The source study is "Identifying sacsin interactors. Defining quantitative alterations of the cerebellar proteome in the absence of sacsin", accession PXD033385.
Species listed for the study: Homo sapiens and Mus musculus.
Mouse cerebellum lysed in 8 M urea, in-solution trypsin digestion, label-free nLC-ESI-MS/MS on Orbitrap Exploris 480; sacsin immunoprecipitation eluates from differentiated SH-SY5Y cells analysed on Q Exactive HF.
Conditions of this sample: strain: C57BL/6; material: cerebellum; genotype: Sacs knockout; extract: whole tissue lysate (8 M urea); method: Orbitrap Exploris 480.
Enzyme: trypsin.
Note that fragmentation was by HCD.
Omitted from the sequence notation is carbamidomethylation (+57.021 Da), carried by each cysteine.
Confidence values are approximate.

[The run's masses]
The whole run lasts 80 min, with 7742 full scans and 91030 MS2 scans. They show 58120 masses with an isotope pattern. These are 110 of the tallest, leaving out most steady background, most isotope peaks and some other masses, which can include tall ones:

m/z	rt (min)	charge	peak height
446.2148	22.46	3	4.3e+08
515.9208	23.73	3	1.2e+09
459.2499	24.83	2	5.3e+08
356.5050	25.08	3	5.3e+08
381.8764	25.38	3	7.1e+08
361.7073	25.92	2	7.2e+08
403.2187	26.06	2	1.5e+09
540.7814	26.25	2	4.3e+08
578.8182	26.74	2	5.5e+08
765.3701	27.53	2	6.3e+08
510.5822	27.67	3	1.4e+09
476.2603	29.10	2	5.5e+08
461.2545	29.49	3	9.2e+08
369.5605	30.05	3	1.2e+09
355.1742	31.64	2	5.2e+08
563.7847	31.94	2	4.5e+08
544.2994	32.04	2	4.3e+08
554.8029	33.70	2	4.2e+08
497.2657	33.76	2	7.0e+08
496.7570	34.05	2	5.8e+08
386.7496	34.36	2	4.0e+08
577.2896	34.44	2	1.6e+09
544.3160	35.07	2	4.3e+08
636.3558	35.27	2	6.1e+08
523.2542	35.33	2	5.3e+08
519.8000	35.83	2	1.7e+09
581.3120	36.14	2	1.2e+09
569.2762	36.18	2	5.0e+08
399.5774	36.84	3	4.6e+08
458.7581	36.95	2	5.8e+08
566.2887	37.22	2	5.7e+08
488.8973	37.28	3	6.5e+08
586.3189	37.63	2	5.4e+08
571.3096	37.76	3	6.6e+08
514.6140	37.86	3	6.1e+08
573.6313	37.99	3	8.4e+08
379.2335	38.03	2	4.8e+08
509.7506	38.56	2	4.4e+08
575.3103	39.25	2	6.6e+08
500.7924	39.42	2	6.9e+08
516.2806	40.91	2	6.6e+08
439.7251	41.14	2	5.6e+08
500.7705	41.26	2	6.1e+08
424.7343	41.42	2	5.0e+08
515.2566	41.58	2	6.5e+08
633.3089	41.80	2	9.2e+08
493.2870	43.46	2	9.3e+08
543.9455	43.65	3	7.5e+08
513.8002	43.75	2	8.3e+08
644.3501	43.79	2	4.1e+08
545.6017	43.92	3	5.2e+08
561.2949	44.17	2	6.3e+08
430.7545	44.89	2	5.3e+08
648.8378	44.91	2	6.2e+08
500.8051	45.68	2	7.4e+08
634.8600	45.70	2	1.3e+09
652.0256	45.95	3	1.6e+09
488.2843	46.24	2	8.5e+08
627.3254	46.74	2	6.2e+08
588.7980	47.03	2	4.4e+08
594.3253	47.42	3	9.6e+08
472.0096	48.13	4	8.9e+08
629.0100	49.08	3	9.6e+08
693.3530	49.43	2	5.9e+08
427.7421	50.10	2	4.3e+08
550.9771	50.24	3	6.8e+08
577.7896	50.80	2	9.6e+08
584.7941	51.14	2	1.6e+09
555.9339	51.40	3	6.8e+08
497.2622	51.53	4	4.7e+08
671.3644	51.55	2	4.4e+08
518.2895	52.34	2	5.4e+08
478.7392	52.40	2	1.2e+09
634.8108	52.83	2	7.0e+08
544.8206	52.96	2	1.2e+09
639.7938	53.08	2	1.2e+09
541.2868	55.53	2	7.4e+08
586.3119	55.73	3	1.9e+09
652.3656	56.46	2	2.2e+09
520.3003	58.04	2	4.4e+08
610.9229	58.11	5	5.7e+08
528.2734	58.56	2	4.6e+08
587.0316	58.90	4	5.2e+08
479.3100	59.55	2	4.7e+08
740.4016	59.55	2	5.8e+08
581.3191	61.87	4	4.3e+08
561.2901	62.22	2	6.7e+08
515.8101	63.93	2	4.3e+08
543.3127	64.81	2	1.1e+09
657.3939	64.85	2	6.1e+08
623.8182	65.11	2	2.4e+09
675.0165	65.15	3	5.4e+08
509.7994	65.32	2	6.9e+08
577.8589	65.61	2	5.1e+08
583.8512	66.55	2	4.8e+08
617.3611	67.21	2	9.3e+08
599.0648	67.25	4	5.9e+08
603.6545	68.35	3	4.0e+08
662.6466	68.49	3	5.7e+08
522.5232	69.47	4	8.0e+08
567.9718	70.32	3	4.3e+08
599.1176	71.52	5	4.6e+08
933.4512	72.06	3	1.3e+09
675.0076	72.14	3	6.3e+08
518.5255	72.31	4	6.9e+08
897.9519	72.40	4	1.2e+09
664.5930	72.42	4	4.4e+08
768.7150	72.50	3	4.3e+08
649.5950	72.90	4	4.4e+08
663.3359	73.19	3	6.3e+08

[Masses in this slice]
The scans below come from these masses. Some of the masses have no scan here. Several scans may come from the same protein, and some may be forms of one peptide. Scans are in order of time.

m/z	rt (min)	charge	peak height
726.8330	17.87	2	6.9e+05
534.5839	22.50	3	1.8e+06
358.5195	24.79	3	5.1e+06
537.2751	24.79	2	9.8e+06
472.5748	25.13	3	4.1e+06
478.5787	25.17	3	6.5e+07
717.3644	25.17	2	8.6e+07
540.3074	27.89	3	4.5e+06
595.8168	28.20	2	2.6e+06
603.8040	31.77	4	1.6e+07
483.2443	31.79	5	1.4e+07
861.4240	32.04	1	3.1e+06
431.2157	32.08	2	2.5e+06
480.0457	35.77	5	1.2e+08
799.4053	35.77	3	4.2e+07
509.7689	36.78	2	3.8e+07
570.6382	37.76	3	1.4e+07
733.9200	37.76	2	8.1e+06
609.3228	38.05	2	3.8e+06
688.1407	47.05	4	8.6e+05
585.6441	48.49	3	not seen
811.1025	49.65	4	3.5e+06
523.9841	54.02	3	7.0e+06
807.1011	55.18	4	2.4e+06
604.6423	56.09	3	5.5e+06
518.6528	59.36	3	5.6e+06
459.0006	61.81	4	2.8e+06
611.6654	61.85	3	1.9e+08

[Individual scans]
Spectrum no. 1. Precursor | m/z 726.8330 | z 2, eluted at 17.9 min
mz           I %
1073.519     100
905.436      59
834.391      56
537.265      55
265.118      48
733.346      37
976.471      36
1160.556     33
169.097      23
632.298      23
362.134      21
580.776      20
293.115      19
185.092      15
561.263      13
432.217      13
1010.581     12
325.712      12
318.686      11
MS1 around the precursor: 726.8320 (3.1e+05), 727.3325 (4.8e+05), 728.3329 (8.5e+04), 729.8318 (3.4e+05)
Peptide call: EYSPAATTAENGGGK, probability 99%
Explained peaks: y5 432.217; y6 561.263; y7 632.298; y8 733.346; y9 834.391; y10 905.436; y11 976.471; y12 1073.519; y12^2 537.265; y13 1160.556; y13^2 580.776; b2 293.115; b3-18 362.134; a2 265.118; int PA 169.097; int SP 185.092

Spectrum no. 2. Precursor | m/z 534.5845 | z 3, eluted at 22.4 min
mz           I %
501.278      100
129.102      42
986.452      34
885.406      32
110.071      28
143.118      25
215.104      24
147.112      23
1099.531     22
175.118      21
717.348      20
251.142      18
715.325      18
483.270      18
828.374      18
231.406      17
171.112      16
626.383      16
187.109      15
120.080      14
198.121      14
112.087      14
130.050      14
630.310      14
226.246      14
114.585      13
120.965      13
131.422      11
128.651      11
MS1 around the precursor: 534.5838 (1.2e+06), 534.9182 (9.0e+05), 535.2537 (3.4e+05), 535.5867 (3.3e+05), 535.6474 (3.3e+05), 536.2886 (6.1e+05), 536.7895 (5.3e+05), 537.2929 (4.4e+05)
Peptide call: VDNSSLTGE(-18.01)SEPQTR, probability 80%
Explained peaks: y1 175.118; y4 501.278; y4^2 251.142; y5 630.310; y7 828.374; y9 986.452; y10 1099.531; b2 215.104; b7 717.348; b9 885.406; y4-18 483.270; a2 187.109; imm(R-17) 112.087

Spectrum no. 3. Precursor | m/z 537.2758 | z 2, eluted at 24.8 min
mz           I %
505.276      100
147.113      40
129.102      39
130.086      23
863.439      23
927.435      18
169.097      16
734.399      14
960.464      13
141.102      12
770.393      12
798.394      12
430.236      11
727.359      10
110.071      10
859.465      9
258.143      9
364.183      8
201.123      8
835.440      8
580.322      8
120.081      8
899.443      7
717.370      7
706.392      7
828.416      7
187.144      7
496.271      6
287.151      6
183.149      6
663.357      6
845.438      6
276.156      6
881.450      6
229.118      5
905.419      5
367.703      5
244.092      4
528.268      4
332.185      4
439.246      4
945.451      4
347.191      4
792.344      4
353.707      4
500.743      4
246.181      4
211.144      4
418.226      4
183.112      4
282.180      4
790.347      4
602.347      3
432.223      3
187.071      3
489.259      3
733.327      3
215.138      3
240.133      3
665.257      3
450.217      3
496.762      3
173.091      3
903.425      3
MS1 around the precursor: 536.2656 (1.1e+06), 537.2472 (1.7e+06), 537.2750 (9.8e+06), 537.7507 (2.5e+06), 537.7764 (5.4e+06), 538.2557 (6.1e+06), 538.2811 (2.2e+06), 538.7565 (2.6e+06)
Peptide call: (+43.01)-AEILGEAAEK, probability 85% or FRYLM(+15.99)AEK, probability 5%
Another sequence also explains some of the peaks.
Explained peaks for the leading candidate: y1 147.113; y2 276.156; y3 347.191; y4 418.226; y7 717.370; b2 244.092; b7 727.359; b8 798.394; b9 927.435; y1-18 129.102; y1-17 130.086; y2-18 258.143; a9 899.443; p-18^2 528.268

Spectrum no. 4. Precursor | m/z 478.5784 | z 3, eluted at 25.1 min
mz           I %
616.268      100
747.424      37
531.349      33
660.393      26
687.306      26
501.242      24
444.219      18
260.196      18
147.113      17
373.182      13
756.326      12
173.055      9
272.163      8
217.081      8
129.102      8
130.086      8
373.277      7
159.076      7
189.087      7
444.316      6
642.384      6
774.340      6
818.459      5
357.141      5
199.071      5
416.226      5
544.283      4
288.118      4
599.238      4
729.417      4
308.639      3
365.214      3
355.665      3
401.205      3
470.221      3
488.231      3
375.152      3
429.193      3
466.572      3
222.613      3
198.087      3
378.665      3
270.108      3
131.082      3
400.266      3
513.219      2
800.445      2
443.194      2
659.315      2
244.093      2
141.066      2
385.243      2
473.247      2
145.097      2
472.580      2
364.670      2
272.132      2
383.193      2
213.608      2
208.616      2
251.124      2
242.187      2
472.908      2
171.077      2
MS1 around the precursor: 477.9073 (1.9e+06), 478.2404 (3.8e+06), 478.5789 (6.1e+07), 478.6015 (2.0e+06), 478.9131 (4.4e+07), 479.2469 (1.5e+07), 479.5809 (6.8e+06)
Peptide call: RDTAGDASESALLK, probability 99%
Explained peaks: y1 147.113; y2 260.196; y3 373.277; y4 444.316; y5 531.349; y6 660.393; y7 747.424; y8 818.459; b2 272.132; b3 373.182; b4 444.219; b4^2 222.613; b5 501.242; b5^2 251.124; b6 616.268; b6^2 308.639; b7 687.306; b8 774.340; y1-18 129.102; y1-17 130.086; y2-18 242.187; y6-18 642.384; y7-18 729.417; y7-18^2 365.214; y8-18 800.445; b4-18^2 213.608; b6-17 599.238; b8-18 756.326; b8-18^2 378.665; a4 416.226; a5 473.247; a7 659.315; p-18^3 472.580; p-17^3 472.908; int AS-28 131.082; int AS-18 141.066; int AS 159.076; int GD 173.055; int DT-28 189.087; int DT-18 199.071; int DT 217.081; int AGD 244.093; int DTA-18 270.108; int DTA 288.118; int ASES 375.152; int SALL 385.243; int ESAL 401.205

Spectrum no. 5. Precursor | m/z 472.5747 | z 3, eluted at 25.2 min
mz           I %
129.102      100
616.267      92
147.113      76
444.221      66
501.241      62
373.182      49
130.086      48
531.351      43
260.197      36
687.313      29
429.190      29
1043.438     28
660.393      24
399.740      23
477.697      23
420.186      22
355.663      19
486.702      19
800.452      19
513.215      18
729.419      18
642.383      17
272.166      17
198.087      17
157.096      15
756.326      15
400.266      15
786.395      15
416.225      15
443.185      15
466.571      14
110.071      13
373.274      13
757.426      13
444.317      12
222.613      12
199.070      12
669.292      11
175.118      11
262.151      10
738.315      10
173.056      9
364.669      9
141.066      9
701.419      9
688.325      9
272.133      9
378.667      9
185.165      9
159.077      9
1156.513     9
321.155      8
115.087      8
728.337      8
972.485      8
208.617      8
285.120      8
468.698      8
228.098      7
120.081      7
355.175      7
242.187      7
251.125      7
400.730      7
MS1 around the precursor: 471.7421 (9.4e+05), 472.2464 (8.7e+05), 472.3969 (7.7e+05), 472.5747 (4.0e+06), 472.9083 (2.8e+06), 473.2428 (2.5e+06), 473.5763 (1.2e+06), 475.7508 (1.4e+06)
Compared with scan 4, this peptide measures about 18.01 Da lighter. The peaks in common include scan 4's b6, b7, y1, y2, y3, y4, y5 and y6. Moved by the same mass: scan 4's b8 to 756.326, y7 to 729.419, y8 to 800.452.
Peptide call: RDTAGDAS(-18.01)ESALLK, probability 90%
Explained peaks: y1 147.113; y2 260.197; y3 373.274; y4 444.317; y5 531.351; y6 660.393; y7 729.419; y8 800.452; y8^2 400.730; y10 972.485; b2 272.133; b3 373.182; b4 444.221; b4^2 222.613; b5 501.241; b5^2 251.125; b6 616.267; b7 687.313; b8 756.326; b8^2 378.667; b9^2 443.185; b10^2 486.702; b11 1043.438; b12 1156.513; y1-18 129.102; y1-17 130.086; y2-18 242.187; y6-18 642.383; b3-18 355.175; b7-18 669.292; b8-18 738.315; b10-18^2 477.697; b11-18^2 513.215; a4 416.225; p-18^3 466.571; int AS(-18.01) 141.066; int SA 159.077; int GD 173.056; int S(-18.01)E 199.070

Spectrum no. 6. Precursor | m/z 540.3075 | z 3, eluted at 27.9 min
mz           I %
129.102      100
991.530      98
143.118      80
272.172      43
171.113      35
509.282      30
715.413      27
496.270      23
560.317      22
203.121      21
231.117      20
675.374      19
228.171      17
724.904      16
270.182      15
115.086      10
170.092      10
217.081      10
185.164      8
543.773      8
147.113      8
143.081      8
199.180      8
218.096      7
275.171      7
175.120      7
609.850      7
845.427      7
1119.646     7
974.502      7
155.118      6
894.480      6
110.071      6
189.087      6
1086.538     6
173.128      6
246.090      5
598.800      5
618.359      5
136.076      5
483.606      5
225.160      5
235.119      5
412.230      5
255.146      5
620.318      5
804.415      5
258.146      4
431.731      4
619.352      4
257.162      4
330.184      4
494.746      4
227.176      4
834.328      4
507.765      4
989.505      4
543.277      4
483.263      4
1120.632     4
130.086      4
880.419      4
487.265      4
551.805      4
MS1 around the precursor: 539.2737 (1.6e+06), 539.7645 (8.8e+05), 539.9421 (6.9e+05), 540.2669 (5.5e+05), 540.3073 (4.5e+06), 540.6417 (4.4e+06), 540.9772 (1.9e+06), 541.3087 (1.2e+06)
Peptide call: GLVMVKPGSIQPHQK, probability 99%
Explained peaks: y1 147.113; y2 275.171; y3 412.230; y4 509.282; y4^2 255.146; y8 894.480; y9 991.530; y9^2 496.270; y10^2 560.317; y11^2 609.850; y12^2 675.374; y13^2 724.904; y13^3 483.606; b2 171.113; b3 270.182; y1-18 129.102; y1-17 130.086; y2-18 257.162; y2-17 258.146; y5-17 620.318; y9-17 974.502; y9-18^2 487.265; y10-17^2 551.805; a2 143.118; int VM-28 203.121; int VK 228.171; int VM 231.117; int PH 235.119; int VMV 330.184; imm(H) 110.071

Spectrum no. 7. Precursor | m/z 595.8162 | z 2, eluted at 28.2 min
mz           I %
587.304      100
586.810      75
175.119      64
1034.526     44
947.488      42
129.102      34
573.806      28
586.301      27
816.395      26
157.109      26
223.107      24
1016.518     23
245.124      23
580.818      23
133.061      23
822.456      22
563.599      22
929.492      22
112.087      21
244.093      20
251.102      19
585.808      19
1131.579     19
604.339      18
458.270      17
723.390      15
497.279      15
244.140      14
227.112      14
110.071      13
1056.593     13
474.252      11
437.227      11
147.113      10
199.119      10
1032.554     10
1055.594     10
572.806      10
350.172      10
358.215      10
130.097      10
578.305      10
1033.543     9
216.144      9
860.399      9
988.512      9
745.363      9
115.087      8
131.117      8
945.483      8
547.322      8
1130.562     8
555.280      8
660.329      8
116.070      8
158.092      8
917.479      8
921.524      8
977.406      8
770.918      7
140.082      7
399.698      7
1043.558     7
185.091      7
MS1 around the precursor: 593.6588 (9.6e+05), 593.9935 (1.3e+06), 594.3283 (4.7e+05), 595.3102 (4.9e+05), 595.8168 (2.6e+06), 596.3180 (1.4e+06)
Peptide call: RSPTW(+15.99)TALSR, probability 55% or RSP(+15.99)TWTALSR, probability 20%
Too few site-determining ions to place the modification firmly.
Explained peaks for the leading candidate: y1 175.119; y5 547.322; y8 947.488; y8^2 474.252; y9 1034.526; b2 244.140; b6 745.363; b7 816.395; b8 929.492; b9 1016.518; y1-18 157.109; y1-17 158.092; y2-17 245.124; y3-17 358.215; b2-17 227.112; b7-18^2 399.698; a2 216.144; p-18^2 586.810; p-17^2 587.304; int SP 185.091; imm(R-17) 112.087

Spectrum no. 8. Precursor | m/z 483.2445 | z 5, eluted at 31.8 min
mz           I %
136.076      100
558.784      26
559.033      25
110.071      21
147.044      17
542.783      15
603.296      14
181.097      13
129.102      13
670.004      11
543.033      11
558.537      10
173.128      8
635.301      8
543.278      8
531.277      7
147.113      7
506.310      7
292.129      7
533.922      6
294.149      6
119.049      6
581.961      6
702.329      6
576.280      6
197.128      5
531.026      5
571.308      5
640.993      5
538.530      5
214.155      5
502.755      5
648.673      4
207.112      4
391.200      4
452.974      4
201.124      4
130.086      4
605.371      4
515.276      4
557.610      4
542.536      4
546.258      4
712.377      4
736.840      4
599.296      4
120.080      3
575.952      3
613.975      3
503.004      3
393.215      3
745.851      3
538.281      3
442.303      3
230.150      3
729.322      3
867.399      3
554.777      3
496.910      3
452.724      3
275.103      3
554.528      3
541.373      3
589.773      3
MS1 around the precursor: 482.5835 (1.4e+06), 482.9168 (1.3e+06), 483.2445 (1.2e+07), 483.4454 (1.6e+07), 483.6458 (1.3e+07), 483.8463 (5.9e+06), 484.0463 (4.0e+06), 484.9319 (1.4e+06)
Peptide call: YQLSIHEREDSPQSHVLVM(+15.99)K, probability 99%
Explained peaks: y1 147.113; y2 294.149; y3 393.215; y5 605.371; y10^2 571.308; y14^3 557.610; y15^3 603.296; y16^3 640.993; y17^3 670.004; b2 292.129; y1-18 129.102; y1-17 130.086; y2-64 230.150; y4-64 442.303; y5-64 541.373; b2-17 275.103; imm(H) 110.071; imm(Y) 136.076

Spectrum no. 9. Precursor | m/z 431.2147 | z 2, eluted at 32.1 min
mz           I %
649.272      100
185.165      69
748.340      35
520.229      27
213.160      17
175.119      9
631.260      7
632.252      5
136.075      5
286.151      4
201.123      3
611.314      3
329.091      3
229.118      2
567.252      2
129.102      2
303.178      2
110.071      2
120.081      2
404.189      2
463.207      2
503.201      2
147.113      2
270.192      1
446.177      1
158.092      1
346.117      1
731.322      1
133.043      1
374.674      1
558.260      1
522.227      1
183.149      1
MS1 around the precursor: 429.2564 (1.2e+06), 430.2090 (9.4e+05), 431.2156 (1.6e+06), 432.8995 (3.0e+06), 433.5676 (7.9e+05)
Peptide call: IVEGCQR, probability 99%
Explained peaks: y1 175.119; y2 303.178; y3 463.207; y4 520.229; y5 649.272; y6 748.340; y6^2 374.674; b2 213.160; y1-17 158.092; y2-17 286.151; y3-17 446.177; y4-17 503.201; y5-18 631.260; a2 185.165; int VE-28 201.123; int VE 229.118; int GCQ 346.117; imm(C(cam)) 133.043

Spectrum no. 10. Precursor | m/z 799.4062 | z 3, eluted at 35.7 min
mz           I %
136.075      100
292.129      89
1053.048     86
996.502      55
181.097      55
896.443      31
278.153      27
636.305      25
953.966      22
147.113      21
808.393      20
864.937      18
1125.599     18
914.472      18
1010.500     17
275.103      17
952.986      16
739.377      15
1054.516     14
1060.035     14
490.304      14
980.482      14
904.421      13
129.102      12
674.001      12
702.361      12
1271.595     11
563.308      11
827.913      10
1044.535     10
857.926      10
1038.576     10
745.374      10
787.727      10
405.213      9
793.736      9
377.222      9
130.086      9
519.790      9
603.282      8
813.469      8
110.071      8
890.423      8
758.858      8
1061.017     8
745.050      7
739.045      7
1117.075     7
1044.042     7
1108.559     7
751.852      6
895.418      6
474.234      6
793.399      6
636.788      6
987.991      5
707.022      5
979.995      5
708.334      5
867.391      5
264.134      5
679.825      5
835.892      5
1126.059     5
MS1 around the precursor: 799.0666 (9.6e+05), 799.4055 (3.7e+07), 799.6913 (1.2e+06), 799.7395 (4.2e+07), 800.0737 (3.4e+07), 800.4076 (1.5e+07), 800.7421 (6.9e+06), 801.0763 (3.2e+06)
Relative to scan 8, this peptide measures about 15.99 Da lighter. The peaks in common include scan 8's b2 and y1. Shifted by that mass, divided by the ion's charge: scan 8's y2 to 278.153, y3 to 377.222, y10^2 to 563.308.
Peptide call: YQLSIHEREDSPQSHVLVMK, probability 99%
Explained peaks: y1 147.113; y2 278.153; y3 377.222; y4 490.304; y7 813.469; y9 1038.576; y9^2 519.790; y10 1125.599; y10^2 563.308; y14^2 827.913; y15^2 896.443; y16^2 952.986; y17^2 996.502; y18^2 1053.048; y18^3 702.361; y19^2 1117.075; y19^3 745.050; b2 292.129; b3 405.213; b10 1271.595; b10^2 636.305; b11^2 679.825; b14^2 835.892; b15^2 904.421; b17^2 1010.500; b18^2 1060.035; y1-18 129.102; y1-17 130.086; y17-17^2 987.991; y18-18^2 1044.042; y18-17^2 1044.535; y19-17^2 1108.559; b2-17 275.103; b4-18 474.234; b15-18^2 895.418; a2 264.134; p-18^3 793.399; p-17^3 793.736; imm(H) 110.071; imm(Y) 136.075

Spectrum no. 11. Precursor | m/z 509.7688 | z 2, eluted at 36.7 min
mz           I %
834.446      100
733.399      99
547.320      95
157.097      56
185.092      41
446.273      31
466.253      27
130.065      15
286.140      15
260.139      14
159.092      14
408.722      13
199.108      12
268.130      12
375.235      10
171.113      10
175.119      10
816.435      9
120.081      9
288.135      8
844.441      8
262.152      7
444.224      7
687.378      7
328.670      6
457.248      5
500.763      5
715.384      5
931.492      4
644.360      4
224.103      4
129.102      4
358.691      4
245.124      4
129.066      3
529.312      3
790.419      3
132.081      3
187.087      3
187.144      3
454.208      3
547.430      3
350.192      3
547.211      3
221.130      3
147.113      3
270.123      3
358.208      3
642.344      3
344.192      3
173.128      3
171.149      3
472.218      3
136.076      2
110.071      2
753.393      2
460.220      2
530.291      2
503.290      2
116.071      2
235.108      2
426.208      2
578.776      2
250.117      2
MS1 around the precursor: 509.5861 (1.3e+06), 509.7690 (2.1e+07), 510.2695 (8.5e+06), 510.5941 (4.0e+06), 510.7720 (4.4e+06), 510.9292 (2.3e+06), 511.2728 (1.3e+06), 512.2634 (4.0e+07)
Peptide call: SPTWTALSR, probability 99%
Explained peaks: y1 175.119; y2 262.152; y3 375.235; y4 446.273; y5 547.320; y6 733.399; y7 834.446; y8 931.492; y8^2 466.253; b2 185.092; b3 286.140; b4 472.218; y2-17 245.124; y3-17 358.208; y5-18 529.312; y5-17 530.291; y6-18 715.384; y6-17^2 358.691; y7-18 816.435; y7-18^2 408.722; y8-18^2 457.248; b3-18 268.130; b4-18 454.208; a2 157.097; a4 444.224; p-18^2 500.763; int PT-28 171.113; int PT 199.108; int TW-28 260.139; int TW-18 270.123; int TW 288.135; int TWTA 460.220; imm(W) 159.092

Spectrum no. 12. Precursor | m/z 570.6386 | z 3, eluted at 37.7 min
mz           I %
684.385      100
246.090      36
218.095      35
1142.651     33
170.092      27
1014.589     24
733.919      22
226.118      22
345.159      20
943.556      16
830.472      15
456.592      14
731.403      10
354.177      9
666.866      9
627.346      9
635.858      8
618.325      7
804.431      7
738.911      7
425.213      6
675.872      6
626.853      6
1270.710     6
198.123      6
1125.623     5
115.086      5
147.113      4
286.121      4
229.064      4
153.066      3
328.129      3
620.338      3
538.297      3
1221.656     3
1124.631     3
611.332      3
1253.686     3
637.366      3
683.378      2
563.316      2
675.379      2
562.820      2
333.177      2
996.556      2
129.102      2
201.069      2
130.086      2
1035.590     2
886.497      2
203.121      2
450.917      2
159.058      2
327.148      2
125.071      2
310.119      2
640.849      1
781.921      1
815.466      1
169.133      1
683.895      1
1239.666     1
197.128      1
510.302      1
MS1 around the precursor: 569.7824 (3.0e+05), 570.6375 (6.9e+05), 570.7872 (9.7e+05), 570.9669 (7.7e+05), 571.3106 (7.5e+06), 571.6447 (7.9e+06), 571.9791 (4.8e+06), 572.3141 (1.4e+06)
Peptide call: unidentified

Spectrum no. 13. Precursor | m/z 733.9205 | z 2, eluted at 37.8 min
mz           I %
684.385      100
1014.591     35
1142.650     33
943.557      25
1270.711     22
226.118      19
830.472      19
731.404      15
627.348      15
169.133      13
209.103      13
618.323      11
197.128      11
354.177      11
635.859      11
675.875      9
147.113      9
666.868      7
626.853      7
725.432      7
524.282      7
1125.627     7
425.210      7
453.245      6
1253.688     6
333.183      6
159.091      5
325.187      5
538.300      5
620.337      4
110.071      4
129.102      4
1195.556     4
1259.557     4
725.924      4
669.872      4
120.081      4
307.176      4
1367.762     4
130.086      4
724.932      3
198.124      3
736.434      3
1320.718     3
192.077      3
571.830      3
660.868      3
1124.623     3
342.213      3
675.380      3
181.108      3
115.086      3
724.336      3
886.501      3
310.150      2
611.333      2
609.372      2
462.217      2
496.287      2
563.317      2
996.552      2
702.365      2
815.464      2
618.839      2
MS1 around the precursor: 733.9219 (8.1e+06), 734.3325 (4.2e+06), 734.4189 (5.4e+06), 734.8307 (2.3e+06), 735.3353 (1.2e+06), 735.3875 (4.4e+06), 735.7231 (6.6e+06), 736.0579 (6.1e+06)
Peptide call: VPQQALVIREGEK, probability 99%
Explained peaks: y1 147.113; y4 462.217; y5 618.323; y6 731.404; y7 830.472; y8 943.557; y9 1014.591; y10 1142.650; y10^2 571.830; y11 1270.711; y11^2 635.859; y12 1367.762; y12^2 684.385; b2 197.128; b3 325.187; b4 453.245; b5 524.282; b7 736.434; b12 1320.718; b12^2 660.868; y1-18 129.102; y1-17 130.086; y10-17 1125.627; y10-17^2 563.317; y11-17 1253.688; y11-18^2 626.853; y11-17^2 627.348; y12-18^2 675.380; y12-17^2 675.875; b3-18 307.176; b6-17 620.337; a2 169.133; a5 496.287; int PQ-28 198.124; int PQ 226.118; int PQQ 354.177; int PQQAL 538.300

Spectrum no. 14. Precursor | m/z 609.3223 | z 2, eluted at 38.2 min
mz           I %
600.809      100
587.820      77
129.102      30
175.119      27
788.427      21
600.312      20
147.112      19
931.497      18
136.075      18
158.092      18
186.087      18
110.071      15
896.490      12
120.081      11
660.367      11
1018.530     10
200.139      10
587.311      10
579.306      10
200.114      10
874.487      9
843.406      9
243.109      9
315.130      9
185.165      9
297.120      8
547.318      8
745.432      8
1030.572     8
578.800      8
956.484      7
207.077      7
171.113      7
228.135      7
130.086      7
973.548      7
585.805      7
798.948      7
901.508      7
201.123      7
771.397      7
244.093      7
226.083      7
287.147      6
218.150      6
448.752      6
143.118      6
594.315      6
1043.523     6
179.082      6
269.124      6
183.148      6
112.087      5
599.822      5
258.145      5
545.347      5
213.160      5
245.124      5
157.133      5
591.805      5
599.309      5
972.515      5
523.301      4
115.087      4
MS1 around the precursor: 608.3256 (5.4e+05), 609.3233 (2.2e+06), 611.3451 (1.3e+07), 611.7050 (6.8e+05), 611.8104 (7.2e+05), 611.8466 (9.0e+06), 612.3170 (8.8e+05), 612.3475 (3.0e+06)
Relative to scan 11, the neutral mass is about 199.11 Da heavier. The peaks in common include that scan's y1, y5 and y8.
Peptide call: (+43.01)-RSPTWTALSR, probability 85%
Explained peaks: y1 175.119; y5 547.318; y8 931.497; y9 1018.530; b1 200.114; b2 287.147; b7 843.406; b8 956.484; b9 1043.523; y1-17 158.092; y2-17 245.124; p-18^2 600.312; p-17^2 600.809; imm(R-17) 112.087

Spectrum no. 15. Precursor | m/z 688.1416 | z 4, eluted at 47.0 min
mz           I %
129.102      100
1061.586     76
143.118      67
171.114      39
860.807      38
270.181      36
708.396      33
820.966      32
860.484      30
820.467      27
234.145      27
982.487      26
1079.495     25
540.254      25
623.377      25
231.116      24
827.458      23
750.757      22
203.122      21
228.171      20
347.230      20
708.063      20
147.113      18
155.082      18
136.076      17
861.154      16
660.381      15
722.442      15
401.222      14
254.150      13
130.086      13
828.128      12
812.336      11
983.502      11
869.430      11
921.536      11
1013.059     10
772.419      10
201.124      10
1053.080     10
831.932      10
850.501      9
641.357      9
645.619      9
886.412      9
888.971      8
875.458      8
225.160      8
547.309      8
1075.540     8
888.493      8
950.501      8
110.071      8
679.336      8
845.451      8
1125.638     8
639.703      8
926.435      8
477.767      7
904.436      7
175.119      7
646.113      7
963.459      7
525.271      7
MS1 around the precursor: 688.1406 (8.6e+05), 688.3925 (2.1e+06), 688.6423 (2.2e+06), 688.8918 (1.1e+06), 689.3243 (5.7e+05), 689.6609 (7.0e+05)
Relative to scan 6, the neutral mass is about 1130.64 Da heavier. The peaks in common include that scan's b2, b3 and y1. Shifted by that mass, divided by the ion's charge: scan 6's y4^2 to 820.467 (y14^2 here), y9^2 to 1061.586 (y19^2 here), y10^2 to 1125.638 (y20^2 here), y13^3 to 860.484 (y23^3 here).
Peptide call: GLVMVKPGSIQPHQKVEAQVYILSK, probability 99%
Explained peaks: y1 147.113; y2 234.145; y3 347.230; y5 623.377; y6 722.442; y7 850.501; y8 921.536; y14^2 820.467; y14^3 547.309; y18^2 1013.059; y19^2 1061.586; y19^3 708.063; y20^2 1125.638; y20^3 750.757; y22^3 827.458; y23^3 860.484; y23^4 645.619; b2 171.114; b3 270.181; b4 401.222; y1-18 129.102; y1-17 130.086; y19-17^2 1053.080; a2 143.118; int PG 155.082; int SI 201.124; int VM-28 203.122; int VK 228.171; int VM 231.116; imm(H) 110.071; imm(Y) 136.076; y19^3+i 708.396; y14^2+i 820.966

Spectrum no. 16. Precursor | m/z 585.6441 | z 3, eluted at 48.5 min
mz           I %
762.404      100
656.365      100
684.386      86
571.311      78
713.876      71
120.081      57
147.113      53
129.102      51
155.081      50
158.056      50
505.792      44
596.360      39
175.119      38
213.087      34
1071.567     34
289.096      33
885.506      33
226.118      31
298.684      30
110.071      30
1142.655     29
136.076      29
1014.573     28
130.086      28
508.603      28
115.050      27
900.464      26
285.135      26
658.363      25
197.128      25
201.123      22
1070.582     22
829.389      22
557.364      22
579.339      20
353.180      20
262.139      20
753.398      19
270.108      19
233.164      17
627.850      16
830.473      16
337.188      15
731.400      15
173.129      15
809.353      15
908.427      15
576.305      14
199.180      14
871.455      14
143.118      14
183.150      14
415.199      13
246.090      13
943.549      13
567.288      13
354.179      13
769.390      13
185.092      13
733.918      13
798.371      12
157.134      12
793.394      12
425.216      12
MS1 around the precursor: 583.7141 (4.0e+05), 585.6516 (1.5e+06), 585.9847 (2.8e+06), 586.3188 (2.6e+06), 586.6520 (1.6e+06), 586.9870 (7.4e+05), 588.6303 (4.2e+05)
Against scan 13, this peptide measures about 288.08 Da heavier. Recurring here: that scan's y1, y6, y7, y8, y10 and y12^2.
Peptide call: (+43.01)-NMVPQQALVIREGEK, probability 90%
Explained peaks: y1 147.113; y6 731.400; y7 830.473; y8 943.549; y10 1142.655; y12^2 684.386; y13^2 733.918; b1 158.056; b2 289.096; y1-18 129.102; y1-17 130.086; b8-17 908.427

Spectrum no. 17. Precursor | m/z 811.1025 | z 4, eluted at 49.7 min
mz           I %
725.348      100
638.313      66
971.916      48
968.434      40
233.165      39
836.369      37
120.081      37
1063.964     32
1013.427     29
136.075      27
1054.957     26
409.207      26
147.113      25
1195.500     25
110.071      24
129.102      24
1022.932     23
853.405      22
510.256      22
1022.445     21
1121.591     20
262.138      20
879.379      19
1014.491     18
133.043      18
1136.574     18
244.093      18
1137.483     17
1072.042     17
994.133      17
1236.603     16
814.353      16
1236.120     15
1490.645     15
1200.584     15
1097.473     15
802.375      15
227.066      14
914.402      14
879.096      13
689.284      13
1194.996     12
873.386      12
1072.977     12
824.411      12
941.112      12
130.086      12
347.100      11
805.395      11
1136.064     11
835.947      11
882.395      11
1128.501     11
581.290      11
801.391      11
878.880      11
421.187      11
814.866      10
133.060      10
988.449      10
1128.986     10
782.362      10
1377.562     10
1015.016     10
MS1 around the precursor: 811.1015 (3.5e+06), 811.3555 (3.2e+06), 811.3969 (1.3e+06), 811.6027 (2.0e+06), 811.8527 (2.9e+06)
Peptide call: M(+15.99)TVAHMWFDNQIHEADTTEDQSGATFDK, probability 50% or MTVAHM(+15.99)WFDNQIHEADTTEDQSGATFDK, probability 50%
Too few site-determining ions to place the modification firmly.
Explained peaks for the leading candidate: y1 147.113; y2 262.138; y3 409.207; y4 510.256; y5 581.290; y6 638.313; y7 725.348; y8 853.405; y9 968.434; y10 1097.473; b7 873.386; b11 1377.562; b11^2 689.284; b12 1490.645; b13^2 814.353; b14^2 878.880; b15^2 914.402; b16^2 971.916; b17^2 1022.445; b18^2 1072.977; b19^2 1137.483; b20^2 1194.996; y1-18 129.102; y1-17 130.086; y8-17 836.369; b17-18^2 1013.427; b18-18^2 1063.964; b19-17^2 1128.986; int DQ 244.093; imm(H) 110.071; imm(F) 120.081; b14^2+i 879.379; b20^2+i 1195.500

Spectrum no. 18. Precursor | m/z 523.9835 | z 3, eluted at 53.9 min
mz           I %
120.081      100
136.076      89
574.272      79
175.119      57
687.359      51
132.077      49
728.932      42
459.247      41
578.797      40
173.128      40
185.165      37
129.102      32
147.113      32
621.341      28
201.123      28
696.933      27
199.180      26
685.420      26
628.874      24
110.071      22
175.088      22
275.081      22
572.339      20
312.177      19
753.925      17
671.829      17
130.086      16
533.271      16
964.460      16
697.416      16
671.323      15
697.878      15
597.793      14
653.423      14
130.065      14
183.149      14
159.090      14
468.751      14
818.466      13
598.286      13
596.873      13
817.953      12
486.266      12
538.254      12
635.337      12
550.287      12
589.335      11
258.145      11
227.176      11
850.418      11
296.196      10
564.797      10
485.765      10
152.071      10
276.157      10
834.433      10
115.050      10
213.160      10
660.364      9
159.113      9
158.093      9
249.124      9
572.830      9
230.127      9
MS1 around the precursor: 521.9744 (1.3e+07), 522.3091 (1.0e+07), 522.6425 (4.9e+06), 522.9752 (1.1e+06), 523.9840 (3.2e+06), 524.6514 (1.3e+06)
Peptide call: LSLILRQPM(+15.99)ILEK, probability 99%
Explained peaks: y1 147.113; y2 276.157; y9^2 572.339; y10^2 628.874; y11^2 685.420; y12^2 728.932; b2 201.123; y1-18 129.102; y1-17 130.086; y2-18 258.145; y10-64^2 596.873; y12-64^2 696.933; b3-18 296.196; a2 173.128

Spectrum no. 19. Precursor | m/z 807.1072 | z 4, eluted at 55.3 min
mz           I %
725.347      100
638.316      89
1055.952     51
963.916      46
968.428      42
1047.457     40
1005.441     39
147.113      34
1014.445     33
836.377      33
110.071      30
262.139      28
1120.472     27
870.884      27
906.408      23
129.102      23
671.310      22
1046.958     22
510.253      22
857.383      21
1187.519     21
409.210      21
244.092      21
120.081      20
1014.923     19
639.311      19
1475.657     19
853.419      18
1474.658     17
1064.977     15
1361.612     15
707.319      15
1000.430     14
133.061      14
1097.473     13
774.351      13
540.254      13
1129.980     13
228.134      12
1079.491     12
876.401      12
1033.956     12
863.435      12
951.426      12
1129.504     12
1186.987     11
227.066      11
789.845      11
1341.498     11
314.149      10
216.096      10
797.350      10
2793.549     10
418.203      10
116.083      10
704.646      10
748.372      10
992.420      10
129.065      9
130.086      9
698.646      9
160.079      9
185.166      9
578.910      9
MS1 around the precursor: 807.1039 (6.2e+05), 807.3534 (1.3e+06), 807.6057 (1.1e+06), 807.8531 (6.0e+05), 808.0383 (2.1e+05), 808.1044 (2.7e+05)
Peptide call: MTVAHMWFDNQIHEADTTEDQSGATFDK, probability 90%
Explained peaks: y1 147.113; y2 262.139; y3 409.210; y4 510.253; y6 638.316; y7 725.347; y8 853.419; y9 968.428; y10 1097.473; b5 540.254; b6 671.310; b7 857.383; b12 1474.658; b14^2 870.884; b15^2 906.408; b16^2 963.916; b17^2 1014.445; b18^2 1064.977; b19^2 1129.504; b20^2 1186.987; y1-18 129.102; y1-17 130.086; y8-17 836.377; y8-18^2 418.203; b3-18 314.149; b13-18^2 797.350; b17-18^2 1005.441; b18-18^2 1055.952; b19-18^2 1120.472; int GA 129.065; int QS 216.096; int DQ 244.092; imm(H) 110.071; imm(F) 120.081; b12+i 1475.657

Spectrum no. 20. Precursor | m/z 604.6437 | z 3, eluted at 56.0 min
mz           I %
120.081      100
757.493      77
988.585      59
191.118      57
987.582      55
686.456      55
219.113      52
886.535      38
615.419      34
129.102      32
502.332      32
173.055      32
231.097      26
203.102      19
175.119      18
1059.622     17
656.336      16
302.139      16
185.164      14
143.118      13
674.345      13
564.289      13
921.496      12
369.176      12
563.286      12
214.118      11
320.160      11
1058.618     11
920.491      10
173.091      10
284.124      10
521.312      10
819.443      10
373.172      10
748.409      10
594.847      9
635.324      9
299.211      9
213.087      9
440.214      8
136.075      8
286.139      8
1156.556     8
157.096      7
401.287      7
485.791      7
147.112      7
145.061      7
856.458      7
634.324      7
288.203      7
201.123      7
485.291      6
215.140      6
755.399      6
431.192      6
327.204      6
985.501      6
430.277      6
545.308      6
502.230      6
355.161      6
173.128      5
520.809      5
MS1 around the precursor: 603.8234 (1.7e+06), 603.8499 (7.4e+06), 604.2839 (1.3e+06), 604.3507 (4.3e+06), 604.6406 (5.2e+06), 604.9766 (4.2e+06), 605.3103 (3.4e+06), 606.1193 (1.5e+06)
Peptide call: GVGIISEGNET(-18.01)VEDIAAR, probability 25%
Explained peaks: y1 175.119; y4 430.277; y5 545.308; y6 674.345; y8 856.458; y9 985.501; y11 1156.556; b2 157.096; b3 214.118; b4 327.204; y6-18 656.336; y7-18 755.399; a2 129.102

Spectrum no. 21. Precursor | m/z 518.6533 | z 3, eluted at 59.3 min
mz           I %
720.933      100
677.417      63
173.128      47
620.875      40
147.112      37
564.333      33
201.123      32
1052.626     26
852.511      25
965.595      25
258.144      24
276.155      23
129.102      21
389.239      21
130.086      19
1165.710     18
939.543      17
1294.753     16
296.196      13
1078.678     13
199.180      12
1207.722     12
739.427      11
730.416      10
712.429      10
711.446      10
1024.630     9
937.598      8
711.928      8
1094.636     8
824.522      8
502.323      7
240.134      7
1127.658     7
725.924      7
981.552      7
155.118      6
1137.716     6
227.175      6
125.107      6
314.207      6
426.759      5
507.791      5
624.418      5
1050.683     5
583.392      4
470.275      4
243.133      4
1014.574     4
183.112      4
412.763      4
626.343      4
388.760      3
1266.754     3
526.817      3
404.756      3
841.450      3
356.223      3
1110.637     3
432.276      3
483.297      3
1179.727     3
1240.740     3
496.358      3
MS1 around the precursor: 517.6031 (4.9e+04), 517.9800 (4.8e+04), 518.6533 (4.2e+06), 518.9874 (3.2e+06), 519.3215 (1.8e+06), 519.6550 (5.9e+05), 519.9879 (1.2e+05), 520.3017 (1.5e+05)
Relative to scan 18, this peptide measures about 15.99 Da lighter. Shared peaks include that scan's b2, y1 and y2. Moved by the same mass, divided by the ion's charge: scan 18's y9^2 to 564.333, y10^2 to 620.875, y11^2 to 677.417, y12^2 to 720.933.
Peptide call: LSLILRQPMILEK, probability 99%
Explained peaks: y1 147.112; y2 276.155; y3 389.239; y4 502.323; y6 730.416; y8 1014.574; y8^2 507.791; y9 1127.658; y9^2 564.333; y10 1240.740; y10^2 620.875; y11^2 677.417; y12^2 720.933; b2 201.123; b3 314.207; b9 1052.626; b9^2 526.817; b10 1165.710; y1-18 129.102; y1-17 130.086; y2-18 258.144; y7-17 841.450; y9-17 1110.637; y12-18^2 711.928; b2-18 183.112; b3-18 296.196; a2 173.128; a9 1024.630; a10 1137.716; int LI-28 199.180; int LI 227.175; int LE 243.133; int LILR 496.358; y12-18^2+i 712.429

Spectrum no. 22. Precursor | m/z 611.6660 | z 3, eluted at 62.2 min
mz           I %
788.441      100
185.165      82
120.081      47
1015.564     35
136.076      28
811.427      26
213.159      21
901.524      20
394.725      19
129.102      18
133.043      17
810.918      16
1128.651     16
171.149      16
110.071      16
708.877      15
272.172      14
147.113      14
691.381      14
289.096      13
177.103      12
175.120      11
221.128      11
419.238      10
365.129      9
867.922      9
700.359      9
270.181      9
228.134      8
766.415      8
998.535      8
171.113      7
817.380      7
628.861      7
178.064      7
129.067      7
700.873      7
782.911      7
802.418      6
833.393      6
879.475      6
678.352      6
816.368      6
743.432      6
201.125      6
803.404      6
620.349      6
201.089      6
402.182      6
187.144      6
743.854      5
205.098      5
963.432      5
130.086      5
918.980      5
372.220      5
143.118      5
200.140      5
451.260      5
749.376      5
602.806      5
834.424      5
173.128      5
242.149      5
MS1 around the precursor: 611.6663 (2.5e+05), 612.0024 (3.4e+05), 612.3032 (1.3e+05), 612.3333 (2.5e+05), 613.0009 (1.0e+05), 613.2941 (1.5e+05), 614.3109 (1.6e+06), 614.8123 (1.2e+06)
Peptide call: VLGFCQLNLPSGKFPR, probability 99%
Explained peaks: y1 175.120; y2 272.172; y3 419.238; y6 691.381; y7 788.441; y7^2 394.725; y8 901.524; y8^2 451.260; y9 1015.564; y10 1128.651; y11^2 628.861; y12^2 708.877; y14^2 810.918; b2 213.159; b3 270.181; y9-17 998.535; y11-17^2 620.349; y12-17^2 700.359; y14-17^2 802.418; a2 185.165; int LG-28 143.118; int LG 171.113; int GF-28 177.103; int LN-28 200.140; int GF 205.098; int LN 228.134; int QL 242.149; int CQ 289.096; int GFC 365.129; int CQL 402.182; imm(F) 120.081; imm(C(cam)) 133.043

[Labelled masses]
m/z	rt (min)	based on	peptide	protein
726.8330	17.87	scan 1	EYSPAATTAENGGGK	Atp1a2
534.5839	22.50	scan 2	VDNSSLTGE(-18.01)SEPQTR (uncertain)	Atp1a2 (or a close relative), if the peptide is right
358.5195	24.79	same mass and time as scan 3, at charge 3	(+43.01)-AEILGEAAEK	CHD6
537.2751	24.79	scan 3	(+43.01)-AEILGEAAEK	CHD6
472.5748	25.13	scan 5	RDTAGDAS(-18.01)ESALLK	Atp1a2
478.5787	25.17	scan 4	RDTAGDASESALLK	Atp1a2
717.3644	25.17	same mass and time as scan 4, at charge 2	RDTAGDASESALLK	Atp1a2
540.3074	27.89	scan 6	GLVMVKPGSIQPHQK	Tufm
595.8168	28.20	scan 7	RSPTW(+15.99)TALSR (uncertain)	Atp1a2, if the peptide is right
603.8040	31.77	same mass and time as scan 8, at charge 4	YQLSIHEREDSPQSHVLVM(+15.99)K	Atp1a2
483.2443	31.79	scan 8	YQLSIHEREDSPQSHVLVM(+15.99)K	Atp1a2
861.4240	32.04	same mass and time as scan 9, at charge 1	IVEGCQR	Atp1a2 (or a close relative)
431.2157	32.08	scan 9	IVEGCQR	Atp1a2 (or a close relative)
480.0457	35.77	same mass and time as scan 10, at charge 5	YQLSIHEREDSPQSHVLVMK	Atp1a2
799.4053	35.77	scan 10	YQLSIHEREDSPQSHVLVMK	Atp1a2
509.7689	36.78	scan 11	SPTWTALSR	Atp1a2
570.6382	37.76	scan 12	unknown	-
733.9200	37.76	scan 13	VPQQALVIREGEK	Atp1a2 (or a close relative)
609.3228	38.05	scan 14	(+43.01)-RSPTWTALSR	Atp1a2
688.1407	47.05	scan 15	GLVMVKPGSIQPHQKVEAQVYILSK	Tufm
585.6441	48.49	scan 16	(+43.01)-NMVPQQALVIREGEK	Atp1a2 (or a close relative)
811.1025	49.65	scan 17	M(+15.99)TVAHMWFDNQIHEADTTEDQSGATFDK (site uncertain)	Atp1a2
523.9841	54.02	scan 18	LSLILRQPM(+15.99)ILEK	Tufm
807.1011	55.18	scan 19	MTVAHMWFDNQIHEADTTEDQSGATFDK	Atp1a2
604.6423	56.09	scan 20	GVGIISEGNET(-18.01)VEDIAAR (only a guess)	Atp1a2 (or a close relative), if the peptide is right
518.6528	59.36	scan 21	LSLILRQPMILEK	Tufm
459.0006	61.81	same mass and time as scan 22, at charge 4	VLGFCQLNLPSGKFPR	Atp1a2
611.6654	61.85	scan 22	VLGFCQLNLPSGKFPR	Atp1a2

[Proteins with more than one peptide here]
- Scans 1, 4, 5, 8, 9, 10, 11, 13, 14, 16, 17, 19 and 22: 10 peptides of Sodium/potassium-transporting ATPase subunit alpha-2 (Atp1a2, Q6PIE5). These scans cover residues 8-22, 161-175, 384-421, 443-456, 486-505, 549-564 and 698-704 of its 1020 residues. 3 of the peptides could also come from a close relative. Scans 2, 7 and 20 may belong here too.
- Scans 6, 15, 18 and 21: 3 peptides of Elongation factor Tu, mitochondrial (Tufm, Q8BFR5). These scans cover residues 337-361 and 406-418 of its 452 residues.